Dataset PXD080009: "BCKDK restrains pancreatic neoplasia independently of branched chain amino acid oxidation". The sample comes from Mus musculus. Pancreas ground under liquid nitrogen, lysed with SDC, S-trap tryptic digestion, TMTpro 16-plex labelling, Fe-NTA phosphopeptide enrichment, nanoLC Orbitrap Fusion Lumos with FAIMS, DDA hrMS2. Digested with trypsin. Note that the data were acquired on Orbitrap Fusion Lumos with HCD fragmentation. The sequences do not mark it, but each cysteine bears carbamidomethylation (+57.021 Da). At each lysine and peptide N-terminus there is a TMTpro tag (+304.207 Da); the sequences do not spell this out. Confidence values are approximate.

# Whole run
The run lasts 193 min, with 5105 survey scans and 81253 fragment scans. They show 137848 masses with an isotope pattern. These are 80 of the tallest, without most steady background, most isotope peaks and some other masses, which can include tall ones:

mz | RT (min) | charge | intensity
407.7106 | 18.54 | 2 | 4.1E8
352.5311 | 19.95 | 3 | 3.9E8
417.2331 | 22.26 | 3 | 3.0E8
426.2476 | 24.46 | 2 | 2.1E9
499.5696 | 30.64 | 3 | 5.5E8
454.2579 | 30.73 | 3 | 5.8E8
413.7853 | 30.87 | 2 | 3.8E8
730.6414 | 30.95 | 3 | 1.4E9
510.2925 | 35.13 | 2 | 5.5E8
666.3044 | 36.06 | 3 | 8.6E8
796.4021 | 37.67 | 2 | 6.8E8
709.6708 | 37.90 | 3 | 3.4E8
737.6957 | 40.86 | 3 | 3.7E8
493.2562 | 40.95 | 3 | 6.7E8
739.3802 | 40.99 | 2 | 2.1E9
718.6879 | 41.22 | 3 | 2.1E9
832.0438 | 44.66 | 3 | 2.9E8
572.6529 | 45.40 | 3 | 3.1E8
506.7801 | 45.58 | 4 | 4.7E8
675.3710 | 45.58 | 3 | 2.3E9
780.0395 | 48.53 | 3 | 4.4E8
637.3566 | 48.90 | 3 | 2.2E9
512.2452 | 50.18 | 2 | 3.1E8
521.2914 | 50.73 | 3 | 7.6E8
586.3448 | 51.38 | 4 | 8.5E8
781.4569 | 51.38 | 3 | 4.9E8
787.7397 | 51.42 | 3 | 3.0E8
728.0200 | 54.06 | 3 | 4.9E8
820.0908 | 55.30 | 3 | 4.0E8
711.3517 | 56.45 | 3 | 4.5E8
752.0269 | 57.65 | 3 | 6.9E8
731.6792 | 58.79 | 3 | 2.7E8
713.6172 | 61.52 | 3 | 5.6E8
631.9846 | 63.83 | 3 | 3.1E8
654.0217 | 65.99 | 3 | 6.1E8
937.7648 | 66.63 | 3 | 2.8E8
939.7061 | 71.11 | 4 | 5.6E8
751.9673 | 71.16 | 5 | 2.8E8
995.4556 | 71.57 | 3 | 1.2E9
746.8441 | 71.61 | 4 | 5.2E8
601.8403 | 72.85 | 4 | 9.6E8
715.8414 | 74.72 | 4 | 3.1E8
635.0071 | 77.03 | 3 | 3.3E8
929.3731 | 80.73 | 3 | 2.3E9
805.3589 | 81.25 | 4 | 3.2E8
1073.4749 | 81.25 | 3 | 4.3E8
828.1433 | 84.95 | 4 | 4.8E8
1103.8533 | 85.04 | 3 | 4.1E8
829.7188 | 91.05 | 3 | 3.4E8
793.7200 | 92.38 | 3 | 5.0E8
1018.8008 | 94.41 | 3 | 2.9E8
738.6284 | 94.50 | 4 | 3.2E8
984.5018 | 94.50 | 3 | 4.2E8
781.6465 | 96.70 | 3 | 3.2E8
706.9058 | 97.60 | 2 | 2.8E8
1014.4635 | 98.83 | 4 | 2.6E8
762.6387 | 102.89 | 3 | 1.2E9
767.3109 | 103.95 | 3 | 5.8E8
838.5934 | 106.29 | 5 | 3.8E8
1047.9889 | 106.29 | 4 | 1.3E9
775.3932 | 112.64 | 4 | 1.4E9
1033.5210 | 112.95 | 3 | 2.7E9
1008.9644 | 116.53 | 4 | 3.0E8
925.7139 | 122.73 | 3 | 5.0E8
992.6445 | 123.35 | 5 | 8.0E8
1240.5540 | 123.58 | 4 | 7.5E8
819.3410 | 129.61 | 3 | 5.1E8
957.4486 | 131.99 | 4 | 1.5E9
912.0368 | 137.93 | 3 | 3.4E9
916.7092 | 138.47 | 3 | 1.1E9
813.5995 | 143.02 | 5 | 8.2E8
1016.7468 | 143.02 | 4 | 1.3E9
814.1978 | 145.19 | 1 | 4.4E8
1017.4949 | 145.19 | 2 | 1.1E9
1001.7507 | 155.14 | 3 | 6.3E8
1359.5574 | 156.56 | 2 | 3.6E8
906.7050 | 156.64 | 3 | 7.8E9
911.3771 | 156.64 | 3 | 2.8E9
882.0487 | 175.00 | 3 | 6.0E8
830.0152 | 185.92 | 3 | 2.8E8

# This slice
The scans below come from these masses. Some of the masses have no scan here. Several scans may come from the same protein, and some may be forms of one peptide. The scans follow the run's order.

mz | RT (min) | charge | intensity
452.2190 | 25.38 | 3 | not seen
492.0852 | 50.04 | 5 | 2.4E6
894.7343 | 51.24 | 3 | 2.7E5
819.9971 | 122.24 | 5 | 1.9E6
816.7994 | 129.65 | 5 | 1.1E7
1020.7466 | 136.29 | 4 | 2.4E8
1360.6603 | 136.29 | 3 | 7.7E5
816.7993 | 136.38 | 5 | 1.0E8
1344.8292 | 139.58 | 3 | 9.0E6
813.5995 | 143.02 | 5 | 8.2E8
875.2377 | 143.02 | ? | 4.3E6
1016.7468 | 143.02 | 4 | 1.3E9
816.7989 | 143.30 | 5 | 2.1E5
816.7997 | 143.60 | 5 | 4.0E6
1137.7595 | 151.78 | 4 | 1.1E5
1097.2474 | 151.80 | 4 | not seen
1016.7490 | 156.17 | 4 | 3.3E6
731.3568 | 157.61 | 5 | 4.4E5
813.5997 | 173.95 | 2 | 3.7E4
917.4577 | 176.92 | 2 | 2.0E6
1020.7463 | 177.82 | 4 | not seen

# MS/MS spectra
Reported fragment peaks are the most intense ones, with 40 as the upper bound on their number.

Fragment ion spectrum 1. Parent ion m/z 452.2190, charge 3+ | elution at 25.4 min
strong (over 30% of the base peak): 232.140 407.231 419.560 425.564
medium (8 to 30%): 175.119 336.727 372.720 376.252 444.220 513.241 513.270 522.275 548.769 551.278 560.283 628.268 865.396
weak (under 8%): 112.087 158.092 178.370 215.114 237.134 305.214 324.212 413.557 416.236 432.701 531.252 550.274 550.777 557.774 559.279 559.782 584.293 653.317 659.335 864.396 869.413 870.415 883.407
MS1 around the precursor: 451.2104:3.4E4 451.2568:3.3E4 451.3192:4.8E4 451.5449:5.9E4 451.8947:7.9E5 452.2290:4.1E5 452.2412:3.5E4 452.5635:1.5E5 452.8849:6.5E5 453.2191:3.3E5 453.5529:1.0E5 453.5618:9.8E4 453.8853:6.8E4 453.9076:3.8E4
Plausible peptides: {"APRDS(+79.97)PDGR": "99%"}
From: Zinc finger protein ZFPM1 (Zfpm1, O35615)
Fragment matches:
112.087,Imm-R-NH3
158.092,y1-NH3
175.119,y1
215.114,y2-NH3
232.140,y2
305.214,cleaved tag
372.720,b4²⁺
376.252,b1
407.231,b5-H3PO4²⁺
419.560,parent-H3PO4³⁺
444.220,y4
513.241,y5-H3PO4
513.270,b7-H3PO4²⁺
628.268,y6-H3PO4

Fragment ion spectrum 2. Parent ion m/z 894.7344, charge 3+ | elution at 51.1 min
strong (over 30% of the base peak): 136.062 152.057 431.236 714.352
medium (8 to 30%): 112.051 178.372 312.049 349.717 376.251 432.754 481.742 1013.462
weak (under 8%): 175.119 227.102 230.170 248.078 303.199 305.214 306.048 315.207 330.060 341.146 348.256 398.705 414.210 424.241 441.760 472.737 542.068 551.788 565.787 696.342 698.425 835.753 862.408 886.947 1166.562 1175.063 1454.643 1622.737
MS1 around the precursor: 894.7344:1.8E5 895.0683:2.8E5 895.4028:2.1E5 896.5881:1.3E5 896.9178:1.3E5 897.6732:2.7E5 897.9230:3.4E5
Plausible peptides: {"APRS(+79.97)PS(+79.97)PAPENTPSDPADQGAR": "90%"}
From: Zinc finger protein ZFPM1 (Zfpm1, O35615)
Fragment matches:
175.119,y1
227.102,int PE
305.214,cleaved tag
315.207,b3²⁺
341.146,int PEN
348.256,a1
349.717,b4-H3PO4²⁺
376.251,b1
398.705,b4²⁺
414.210,y4-NH3
431.236,y4
481.742,b6-H3PO4²⁺
565.787,b8-H3PO4²⁺
696.342,y7-H2O
698.425,b4-H3PO4
714.352,y7
1013.462,y10
1454.643,b10
1622.737,y16

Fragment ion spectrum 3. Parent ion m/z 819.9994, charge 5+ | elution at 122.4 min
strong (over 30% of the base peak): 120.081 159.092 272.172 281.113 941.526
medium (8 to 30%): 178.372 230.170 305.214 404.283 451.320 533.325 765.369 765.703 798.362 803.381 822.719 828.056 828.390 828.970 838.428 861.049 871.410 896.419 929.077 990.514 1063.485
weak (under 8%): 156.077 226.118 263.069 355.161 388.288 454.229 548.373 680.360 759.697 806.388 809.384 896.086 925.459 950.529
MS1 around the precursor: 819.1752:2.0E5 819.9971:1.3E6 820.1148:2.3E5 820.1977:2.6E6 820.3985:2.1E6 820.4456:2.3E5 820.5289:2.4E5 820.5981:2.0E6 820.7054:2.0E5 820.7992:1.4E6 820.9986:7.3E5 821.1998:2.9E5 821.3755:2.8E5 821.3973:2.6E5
Plausible peptides: {"VEM(+15.99)GTSSQNDVDM(+15.99)SWIPQETLNQINKAS(+79.97)PR": "80%", "VEM(+15.99)GTSSQNDVDM(+15.99)SWIPQET(+79.97)LNQINKASPR": "5%"}
Positional isomers that this scan does not fully resolve.
From: Translocon-associated protein subunit alpha (Ssr1, Q9CY50)
Fragment matches (top candidate):
159.092,Imm-W
272.172,y2
305.214,cleaved tag
355.161,int PQE
404.283,b1
533.325,b2
680.360,b3
828.970,y12-H3PO4²⁺
838.428,b5
925.459,b6
941.526,y14-H3PO4²⁺
990.514,y14²⁺

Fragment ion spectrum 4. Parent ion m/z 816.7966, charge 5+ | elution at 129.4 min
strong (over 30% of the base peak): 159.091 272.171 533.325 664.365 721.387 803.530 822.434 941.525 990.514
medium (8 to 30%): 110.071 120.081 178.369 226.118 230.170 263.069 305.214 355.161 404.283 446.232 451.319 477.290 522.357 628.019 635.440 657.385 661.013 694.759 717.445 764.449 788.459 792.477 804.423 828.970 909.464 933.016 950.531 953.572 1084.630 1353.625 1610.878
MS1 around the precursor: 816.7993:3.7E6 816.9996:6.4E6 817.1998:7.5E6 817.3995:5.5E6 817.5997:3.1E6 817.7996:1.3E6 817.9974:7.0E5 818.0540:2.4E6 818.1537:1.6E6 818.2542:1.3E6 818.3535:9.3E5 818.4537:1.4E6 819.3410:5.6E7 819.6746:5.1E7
Plausible peptides: {"VEMGTSSQNDVDM(+15.99)SWIPQETLNQINKAS(+79.97)PR": "90%"}
From: Translocon-associated protein subunit alpha (Ssr1, Q9CY50)
Fragment matches:
159.091,Imm-W
226.118,int PQ
263.069,int DM(+15.99)
272.171,y2
305.214,cleaved tag
355.161,int PQE
404.283,b1
533.325,b2
657.385,y9-H3PO4²⁺
664.365,b3
721.387,b4
764.449,y11-H3PO4²⁺
804.423,b5-H2O
822.434,b5
828.970,y12-H3PO4²⁺
909.464,b6
941.525,y14-H3PO4²⁺
990.514,y14²⁺
1353.625,b10

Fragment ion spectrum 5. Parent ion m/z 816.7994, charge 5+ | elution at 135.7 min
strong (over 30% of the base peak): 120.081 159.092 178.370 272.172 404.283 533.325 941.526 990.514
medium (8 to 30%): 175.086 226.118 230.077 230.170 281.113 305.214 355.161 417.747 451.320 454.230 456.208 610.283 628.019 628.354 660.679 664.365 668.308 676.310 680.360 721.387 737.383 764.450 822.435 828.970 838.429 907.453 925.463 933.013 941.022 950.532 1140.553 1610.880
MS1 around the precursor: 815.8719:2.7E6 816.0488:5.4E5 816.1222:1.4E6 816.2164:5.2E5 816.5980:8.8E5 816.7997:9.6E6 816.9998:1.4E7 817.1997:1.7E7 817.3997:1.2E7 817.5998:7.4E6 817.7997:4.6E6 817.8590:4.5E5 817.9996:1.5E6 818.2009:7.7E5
Same precursor as scan 4, but 6 min later. A modification may sit on another residue here, which would move the fragments between the two sites. Recurring here: scan 4's b1, b2, y2 and y14²⁺.
Plausible peptides: {"VEM(+15.99)GTSSQNDVDMSWIPQETLNQINKAS(+79.97)PR": "85%", "other": "15%"}
From: Translocon-associated protein subunit alpha (Ssr1, Q9CY50)
Fragment matches:
159.092,Imm-W
226.118,int PQ
230.077,int ND
272.172,y2
305.214,cleaved tag
355.161,int PQE
404.283,b1
456.208,int PQET
533.325,b2
660.679,y14³⁺
680.360,b3
737.383,b4
764.450,y11-H3PO4²⁺
828.970,y12-H3PO4²⁺
838.429,b5
907.453,b6-H2O
925.463,b6
941.526,y14-H3PO4²⁺
990.514,y14²⁺
1140.553,b8

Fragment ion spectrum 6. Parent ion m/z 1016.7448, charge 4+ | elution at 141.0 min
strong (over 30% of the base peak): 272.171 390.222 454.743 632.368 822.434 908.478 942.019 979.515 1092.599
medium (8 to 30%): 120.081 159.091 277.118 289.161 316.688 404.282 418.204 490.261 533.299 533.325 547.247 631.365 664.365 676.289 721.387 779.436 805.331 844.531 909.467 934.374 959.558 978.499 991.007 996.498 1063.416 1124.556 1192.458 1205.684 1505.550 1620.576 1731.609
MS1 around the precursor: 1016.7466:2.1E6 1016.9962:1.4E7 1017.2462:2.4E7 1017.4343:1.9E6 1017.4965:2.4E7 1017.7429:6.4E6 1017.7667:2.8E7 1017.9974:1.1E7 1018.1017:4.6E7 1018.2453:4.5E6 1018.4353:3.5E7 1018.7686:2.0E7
Compared with scan 4, the neutral mass is about 16.00 Da lighter. Recurring here: scan 4's b1, b2, b3, b4, b5, b6 and y2.
Plausible peptides: {"VEMGTSSQNDVDMSWIPQETLNQINKAS(+79.97)PR": "85%", "other": "15%"}
From: Translocon-associated protein subunit alpha (Ssr1, Q9CY50)
Fragment matches:
159.091,Imm-W
272.171,y2
404.282,b1
533.325,b2
664.365,b3
721.387,b4
822.434,b5
844.531,y5-H3PO4
909.467,b6
996.498,b7
1124.556,b8

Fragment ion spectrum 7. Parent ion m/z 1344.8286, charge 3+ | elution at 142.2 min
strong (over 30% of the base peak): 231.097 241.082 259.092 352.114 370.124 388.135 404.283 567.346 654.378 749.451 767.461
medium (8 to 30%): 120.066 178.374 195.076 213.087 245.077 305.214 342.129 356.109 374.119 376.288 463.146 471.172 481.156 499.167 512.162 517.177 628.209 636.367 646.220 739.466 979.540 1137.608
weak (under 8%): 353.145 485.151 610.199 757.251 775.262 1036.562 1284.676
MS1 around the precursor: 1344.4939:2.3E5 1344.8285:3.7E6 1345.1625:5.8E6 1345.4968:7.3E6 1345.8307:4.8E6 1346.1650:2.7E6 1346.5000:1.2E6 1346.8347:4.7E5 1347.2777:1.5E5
Plausible peptides: {"VYSLPDGTFS(+79.97)S(+79.97)EEDEEDEEEEEEEEEEEET": "45%", "VYSLPDGTFSS(+79.97)EEDEEDEEEEEEEEEEEET(+79.97)": "25%", "VYSLPDGTFS(+79.97)SEEDEEDEEEEEEEEEEEET(+79.97)": "20%"}
Positional isomers that this scan does not fully resolve.
From: Eukaryotic translation initiation factor 3 subunit D (Eif3d, O70194)
Fragment matches (top candidate):
120.066,y1
213.087,int PD
231.097,y2-H2O
241.082,int EE-H2O
245.077,int ED
259.092,int EE
305.214,cleaved tag
356.109,int EED-H2O
370.124,int EEE-H2O
374.119,int EED
376.288,a1
388.135,int EEE
404.283,b1
517.177,int EEEE
567.346,b2
636.367,b3-H2O
654.378,b3
739.466,a4
749.451,b4-H2O
767.461,b4
979.540,b6
1036.562,b7
1137.608,b8
1284.676,b9

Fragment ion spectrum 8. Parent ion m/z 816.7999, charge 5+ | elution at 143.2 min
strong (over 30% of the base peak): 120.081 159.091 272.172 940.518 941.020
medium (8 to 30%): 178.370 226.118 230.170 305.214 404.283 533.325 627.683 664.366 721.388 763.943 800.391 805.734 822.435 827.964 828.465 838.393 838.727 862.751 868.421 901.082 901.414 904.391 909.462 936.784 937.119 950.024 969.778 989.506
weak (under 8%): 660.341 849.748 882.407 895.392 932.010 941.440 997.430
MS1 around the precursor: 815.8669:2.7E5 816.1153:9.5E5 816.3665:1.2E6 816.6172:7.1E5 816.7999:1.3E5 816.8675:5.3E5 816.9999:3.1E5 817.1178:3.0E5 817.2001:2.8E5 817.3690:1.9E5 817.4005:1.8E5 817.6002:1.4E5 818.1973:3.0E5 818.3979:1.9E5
Same precursor as scan 5, but 8 min later. A modification may sit on another residue here, which would move the fragments between the two sites. Shared peaks include scan 5's b1, b2 and y2.
Plausible peptides: {"VEMGTSSQNDVDM(+15.99)SWIPQETLNQINKAS(+79.97)PR": "55%", "other": "45%"}
From: Translocon-associated protein subunit alpha (Ssr1, Q9CY50), if the peptide is right
Fragment matches:
159.091,Imm-W
272.172,y2
305.214,cleaved tag
404.283,b1
533.325,b2
664.366,b3
721.388,b4
822.435,b5
909.462,b6

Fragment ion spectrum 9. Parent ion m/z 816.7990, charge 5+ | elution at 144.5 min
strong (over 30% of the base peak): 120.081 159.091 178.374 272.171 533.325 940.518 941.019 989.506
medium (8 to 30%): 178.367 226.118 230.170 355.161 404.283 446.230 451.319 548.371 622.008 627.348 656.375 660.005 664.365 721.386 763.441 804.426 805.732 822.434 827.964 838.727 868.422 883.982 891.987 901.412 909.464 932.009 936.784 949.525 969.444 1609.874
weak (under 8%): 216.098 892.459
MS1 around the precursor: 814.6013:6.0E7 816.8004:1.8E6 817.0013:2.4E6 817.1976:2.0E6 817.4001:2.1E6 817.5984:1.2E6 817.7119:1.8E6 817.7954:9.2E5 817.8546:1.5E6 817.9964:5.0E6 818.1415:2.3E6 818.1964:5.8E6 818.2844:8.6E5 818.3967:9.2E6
Same precursor as scan 5, but 9 min later. A modification may sit on another residue here, which would move the fragments between the two sites. Recurring here: that scan's b1, b2 and y2.
Plausible peptides: {"VEMGTSSQNDVDM(+15.99)SWIPQETLNQINKAS(+79.97)PR": "55%", "other": "45%"}
From: Translocon-associated protein subunit alpha (Ssr1, Q9CY50), if the peptide is right
Fragment matches:
159.091,Imm-W
272.171,y2
355.161,int PQE
404.283,b1
533.325,b2
664.365,b3
721.386,b4
804.426,b5-H2O
822.434,b5
909.464,b6

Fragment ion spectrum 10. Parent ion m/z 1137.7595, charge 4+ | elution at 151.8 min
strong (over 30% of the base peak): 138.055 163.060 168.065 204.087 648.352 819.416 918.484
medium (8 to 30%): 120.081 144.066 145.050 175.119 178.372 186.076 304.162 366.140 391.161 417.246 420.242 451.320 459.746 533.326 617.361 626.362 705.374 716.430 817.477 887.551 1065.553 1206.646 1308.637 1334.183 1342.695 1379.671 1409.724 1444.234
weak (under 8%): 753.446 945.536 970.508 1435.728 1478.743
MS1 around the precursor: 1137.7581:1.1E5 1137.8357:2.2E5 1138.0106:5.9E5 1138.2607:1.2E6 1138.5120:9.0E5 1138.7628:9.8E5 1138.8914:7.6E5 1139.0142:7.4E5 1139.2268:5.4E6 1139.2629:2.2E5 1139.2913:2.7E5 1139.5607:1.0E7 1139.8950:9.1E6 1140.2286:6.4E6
Plausible peptides: no peptide assigned

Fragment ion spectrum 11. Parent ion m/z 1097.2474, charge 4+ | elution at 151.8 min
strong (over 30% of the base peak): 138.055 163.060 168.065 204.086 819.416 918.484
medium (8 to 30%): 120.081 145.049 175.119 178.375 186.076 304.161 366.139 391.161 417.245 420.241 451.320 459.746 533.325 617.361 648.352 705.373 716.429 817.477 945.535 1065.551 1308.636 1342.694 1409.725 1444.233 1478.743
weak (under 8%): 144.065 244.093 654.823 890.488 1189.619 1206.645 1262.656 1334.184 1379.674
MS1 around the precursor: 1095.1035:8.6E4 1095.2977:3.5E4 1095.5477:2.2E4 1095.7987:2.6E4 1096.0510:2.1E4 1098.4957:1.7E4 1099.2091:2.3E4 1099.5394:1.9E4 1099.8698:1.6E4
Plausible peptides: no peptide assigned

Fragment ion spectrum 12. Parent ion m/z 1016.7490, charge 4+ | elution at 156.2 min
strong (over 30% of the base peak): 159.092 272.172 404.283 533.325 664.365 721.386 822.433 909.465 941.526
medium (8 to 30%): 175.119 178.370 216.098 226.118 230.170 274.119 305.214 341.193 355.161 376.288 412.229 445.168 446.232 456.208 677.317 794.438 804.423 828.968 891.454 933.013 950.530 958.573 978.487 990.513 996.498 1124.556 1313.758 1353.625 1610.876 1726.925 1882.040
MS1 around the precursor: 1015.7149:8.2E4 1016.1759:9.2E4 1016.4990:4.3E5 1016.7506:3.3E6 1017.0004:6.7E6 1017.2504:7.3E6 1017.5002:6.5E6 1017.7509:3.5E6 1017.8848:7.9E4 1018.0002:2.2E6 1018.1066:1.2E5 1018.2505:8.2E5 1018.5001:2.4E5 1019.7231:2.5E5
Same precursor as scan 6, but 15 min later. The peaks in common include scan 6's b2, b3, b4, b5, b6, b7, b8 and y2.
Plausible peptides: {"VEMGTSSQNDVDMSWIPQETLNQINKAS(+79.97)PR": "99%"}
From: Translocon-associated protein subunit alpha (Ssr1, Q9CY50)
Fragment matches:
159.092,Imm-W
175.119,y1
216.098,int SQ
226.118,int PQ
272.172,y2
274.119,int SW
305.214,cleaved tag
341.193,y3-H3PO4
355.161,int PQE
376.288,a1
404.283,b1
412.229,y4-H3PO4
445.168,int SQND
456.208,int PQET
533.325,b2
664.365,b3
721.386,b4
794.438,a5
804.423,b5-H2O
822.433,b5
828.968,y12-H3PO4²⁺
891.454,b6-H2O
909.465,b6
941.526,y14-H3PO4²⁺
958.573,y6-H3PO4
978.487,b7-H2O
990.513,y14²⁺
996.498,b7
1124.556,b8
1313.758,y9-H3PO4
1353.625,b10
1882.040,y14-H3PO4

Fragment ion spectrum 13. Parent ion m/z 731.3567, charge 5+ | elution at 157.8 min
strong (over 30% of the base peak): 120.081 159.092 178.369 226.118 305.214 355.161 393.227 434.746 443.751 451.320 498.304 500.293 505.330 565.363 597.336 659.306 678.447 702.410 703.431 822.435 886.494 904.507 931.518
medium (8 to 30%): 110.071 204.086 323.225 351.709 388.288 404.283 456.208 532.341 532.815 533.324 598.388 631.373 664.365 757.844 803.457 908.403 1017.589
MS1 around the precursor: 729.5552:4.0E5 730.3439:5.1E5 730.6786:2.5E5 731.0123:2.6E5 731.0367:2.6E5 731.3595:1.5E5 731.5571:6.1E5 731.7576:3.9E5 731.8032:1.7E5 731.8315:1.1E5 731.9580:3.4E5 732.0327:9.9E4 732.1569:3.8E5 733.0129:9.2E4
Plausible peptides: {"VEMGTS(+79.97)SQNDVDMSWIPQETLNQINK": "40%", "VEMGTSS(+79.97)QNDVDMSWIPQETLNQINK": "30%", "VEMGTSSQNDVDMS(+79.97)WIPQETLNQINK": "10%", "VEMGTSSQNDVDMSWIPQET(+79.97)LNQINK": "5%"}
Positional isomers that this scan does not fully resolve.
From: Translocon-associated protein subunit alpha (Ssr1, Q9CY50)
Fragment matches (top candidate):
159.092,Imm-W
305.214,cleaved tag
355.161,int PQE
404.283,b1
451.320,y1
456.208,int PQET
505.330,a2
533.324,b2
565.363,y2
664.365,b3
678.447,y3
822.435,b5

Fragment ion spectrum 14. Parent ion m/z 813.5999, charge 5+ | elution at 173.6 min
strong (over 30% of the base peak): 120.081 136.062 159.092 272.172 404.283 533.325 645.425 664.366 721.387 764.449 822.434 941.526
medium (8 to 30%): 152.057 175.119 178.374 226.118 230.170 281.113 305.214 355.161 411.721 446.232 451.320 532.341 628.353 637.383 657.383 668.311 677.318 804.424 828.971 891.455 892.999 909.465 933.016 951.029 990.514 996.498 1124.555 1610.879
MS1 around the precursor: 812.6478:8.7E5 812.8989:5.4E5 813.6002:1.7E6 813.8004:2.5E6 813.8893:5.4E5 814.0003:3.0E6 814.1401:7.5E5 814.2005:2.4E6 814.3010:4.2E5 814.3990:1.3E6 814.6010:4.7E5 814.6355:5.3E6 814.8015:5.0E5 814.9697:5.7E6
Same neutral mass as scan 12, in a different charge state, but 17 min later. Recurring here: scan 12's b4, b5, b6, b7, b8, y1, y2 and y14²⁺.
Plausible peptides: {"VEMGTSSQNDVDMSWIPQETLNQINKAS(+79.97)PR": "98%"}
From: Translocon-associated protein subunit alpha (Ssr1, Q9CY50)
Fragment matches:
159.092,Imm-W
175.119,y1
226.118,int PQ
272.172,y2
305.214,cleaved tag
355.161,int PQE
404.283,b1
533.325,b2
657.383,y9-H3PO4²⁺
664.366,b3
721.387,b4
764.449,y11-H3PO4²⁺
804.424,b5-H2O
822.434,b5
828.971,y12-H3PO4²⁺
891.455,b6-H2O
892.999,y13-H3PO4²⁺
909.465,b6
941.526,y14-H3PO4²⁺
990.514,y14²⁺
996.498,b7
1124.555,b8

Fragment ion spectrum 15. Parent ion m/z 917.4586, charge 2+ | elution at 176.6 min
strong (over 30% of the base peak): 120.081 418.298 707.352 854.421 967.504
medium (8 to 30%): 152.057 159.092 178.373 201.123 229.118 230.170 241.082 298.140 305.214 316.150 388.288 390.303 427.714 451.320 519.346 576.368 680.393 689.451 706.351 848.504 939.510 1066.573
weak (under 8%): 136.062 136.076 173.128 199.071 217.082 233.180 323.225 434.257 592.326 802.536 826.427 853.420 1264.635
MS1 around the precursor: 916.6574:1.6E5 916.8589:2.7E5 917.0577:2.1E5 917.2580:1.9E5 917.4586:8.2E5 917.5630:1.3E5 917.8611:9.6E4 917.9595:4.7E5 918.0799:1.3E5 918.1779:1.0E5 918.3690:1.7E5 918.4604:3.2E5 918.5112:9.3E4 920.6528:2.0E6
Plausible peptides: {"GTEDFIVESLDASF": "65%", "other": "35%"}
From: Translocon-associated protein subunit alpha (Ssr1, Q9CY50), if the peptide is right
Fragment matches:
120.081,Imm-F
173.128,int SL-CO
199.071,int ES-H2O
201.123,int SL
217.082,int ES
229.118,int VE
298.140,int VES-H2O
305.214,cleaved tag
316.150,int VES
592.326,b3
707.352,b4
826.427,a5
854.421,b5
939.510,a6
967.504,b6
1066.573,b7
1264.635,b9-H2O

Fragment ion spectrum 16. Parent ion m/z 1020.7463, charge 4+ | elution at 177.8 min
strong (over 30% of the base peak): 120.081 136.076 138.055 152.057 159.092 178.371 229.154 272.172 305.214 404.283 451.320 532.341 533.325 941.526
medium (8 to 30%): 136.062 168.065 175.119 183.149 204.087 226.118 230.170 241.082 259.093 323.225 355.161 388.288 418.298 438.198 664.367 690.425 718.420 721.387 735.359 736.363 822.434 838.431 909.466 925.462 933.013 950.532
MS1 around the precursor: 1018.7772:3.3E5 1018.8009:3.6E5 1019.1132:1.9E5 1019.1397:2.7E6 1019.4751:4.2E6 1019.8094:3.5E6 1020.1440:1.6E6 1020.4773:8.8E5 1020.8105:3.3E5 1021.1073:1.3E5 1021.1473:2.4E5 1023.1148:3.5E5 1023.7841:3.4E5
Same neutral mass as scan 5, at another charge, but 42 min later. A modification may sit on another residue here, which would move the fragments between the two sites. Shared peaks include that scan's b1, b2 and y2.
Plausible peptides: {"VEMGTSSQNDVDM(+15.99)SWIPQETLNQINKAS(+79.97)PR": "80%", "other": "20%"}
From: Translocon-associated protein subunit alpha (Ssr1, Q9CY50), if the peptide is right
Fragment matches:
159.092,Imm-W
175.119,y1
272.172,y2
305.214,cleaved tag
355.161,int PQE
404.283,b1
533.325,b2
664.367,b3
721.387,b4
822.434,b5
838.431,y18³⁺
909.466,b6
941.526,y14-H3PO4²⁺

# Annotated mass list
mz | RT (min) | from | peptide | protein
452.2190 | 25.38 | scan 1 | APRDS(+79.97)PDGR | Zfpm1
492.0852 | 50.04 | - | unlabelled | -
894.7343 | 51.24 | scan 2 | APRS(+79.97)PS(+79.97)PAPENTPSDPADQGAR | Zfpm1
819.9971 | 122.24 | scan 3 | VEM(+15.99)GTSSQNDVDM(+15.99)SWIPQETLNQINKAS(+79.97)PR (site uncertain) | Ssr1
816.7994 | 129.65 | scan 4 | VEMGTSSQNDVDM(+15.99)SWIPQETLNQINKAS(+79.97)PR | Ssr1
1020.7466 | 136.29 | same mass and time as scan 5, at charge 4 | VEM(+15.99)GTSSQNDVDMSWIPQETLNQINKAS(+79.97)PR | Ssr1
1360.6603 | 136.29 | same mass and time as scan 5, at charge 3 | VEM(+15.99)GTSSQNDVDMSWIPQETLNQINKAS(+79.97)PR | Ssr1
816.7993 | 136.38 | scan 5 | VEM(+15.99)GTSSQNDVDMSWIPQETLNQINKAS(+79.97)PR | Ssr1
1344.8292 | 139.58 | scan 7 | VYSLPDGTFS(+79.97)S(+79.97)EEDEEDEEEEEEEEEEEET (site uncertain) | Eif3d
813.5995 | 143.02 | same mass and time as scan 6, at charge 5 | VEMGTSSQNDVDMSWIPQETLNQINKAS(+79.97)PR | Ssr1
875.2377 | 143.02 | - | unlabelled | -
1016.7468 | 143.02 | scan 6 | VEMGTSSQNDVDMSWIPQETLNQINKAS(+79.97)PR | Ssr1
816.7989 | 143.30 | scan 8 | VEMGTSSQNDVDM(+15.99)SWIPQETLNQINKAS(+79.97)PR (uncertain) | Ssr1, if the peptide is right
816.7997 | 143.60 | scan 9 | VEMGTSSQNDVDM(+15.99)SWIPQETLNQINKAS(+79.97)PR (uncertain) | Ssr1, if the peptide is right
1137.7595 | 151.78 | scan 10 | unlabelled | -
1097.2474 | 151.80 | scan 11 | unlabelled | -
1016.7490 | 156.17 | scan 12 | VEMGTSSQNDVDMSWIPQETLNQINKAS(+79.97)PR | Ssr1
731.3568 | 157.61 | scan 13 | VEMGTS(+79.97)SQNDVDMSWIPQETLNQINK (site uncertain) | Ssr1
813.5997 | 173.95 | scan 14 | VEMGTSSQNDVDMSWIPQETLNQINKAS(+79.97)PR | Ssr1
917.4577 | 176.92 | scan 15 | GTEDFIVESLDASF (uncertain) | Ssr1, if the peptide is right
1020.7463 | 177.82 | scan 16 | VEMGTSSQNDVDM(+15.99)SWIPQETLNQINKAS(+79.97)PR (uncertain) | Ssr1, if the peptide is right

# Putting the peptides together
- Scans 1 and 2: 2 peptides of Zinc finger protein ZFPM1 (Zfpm1, O35615). These scans cover residues 913-943 of its 995 residues.
- Scans 3, 4, 5, 6, 12, 13 and 14: 2 peptides of Translocon-associated protein subunit alpha (Ssr1, Q9CY50). These scans cover residues 241-270 of its 286 residues. Scans 8, 9, 15 and 16 may belong here too.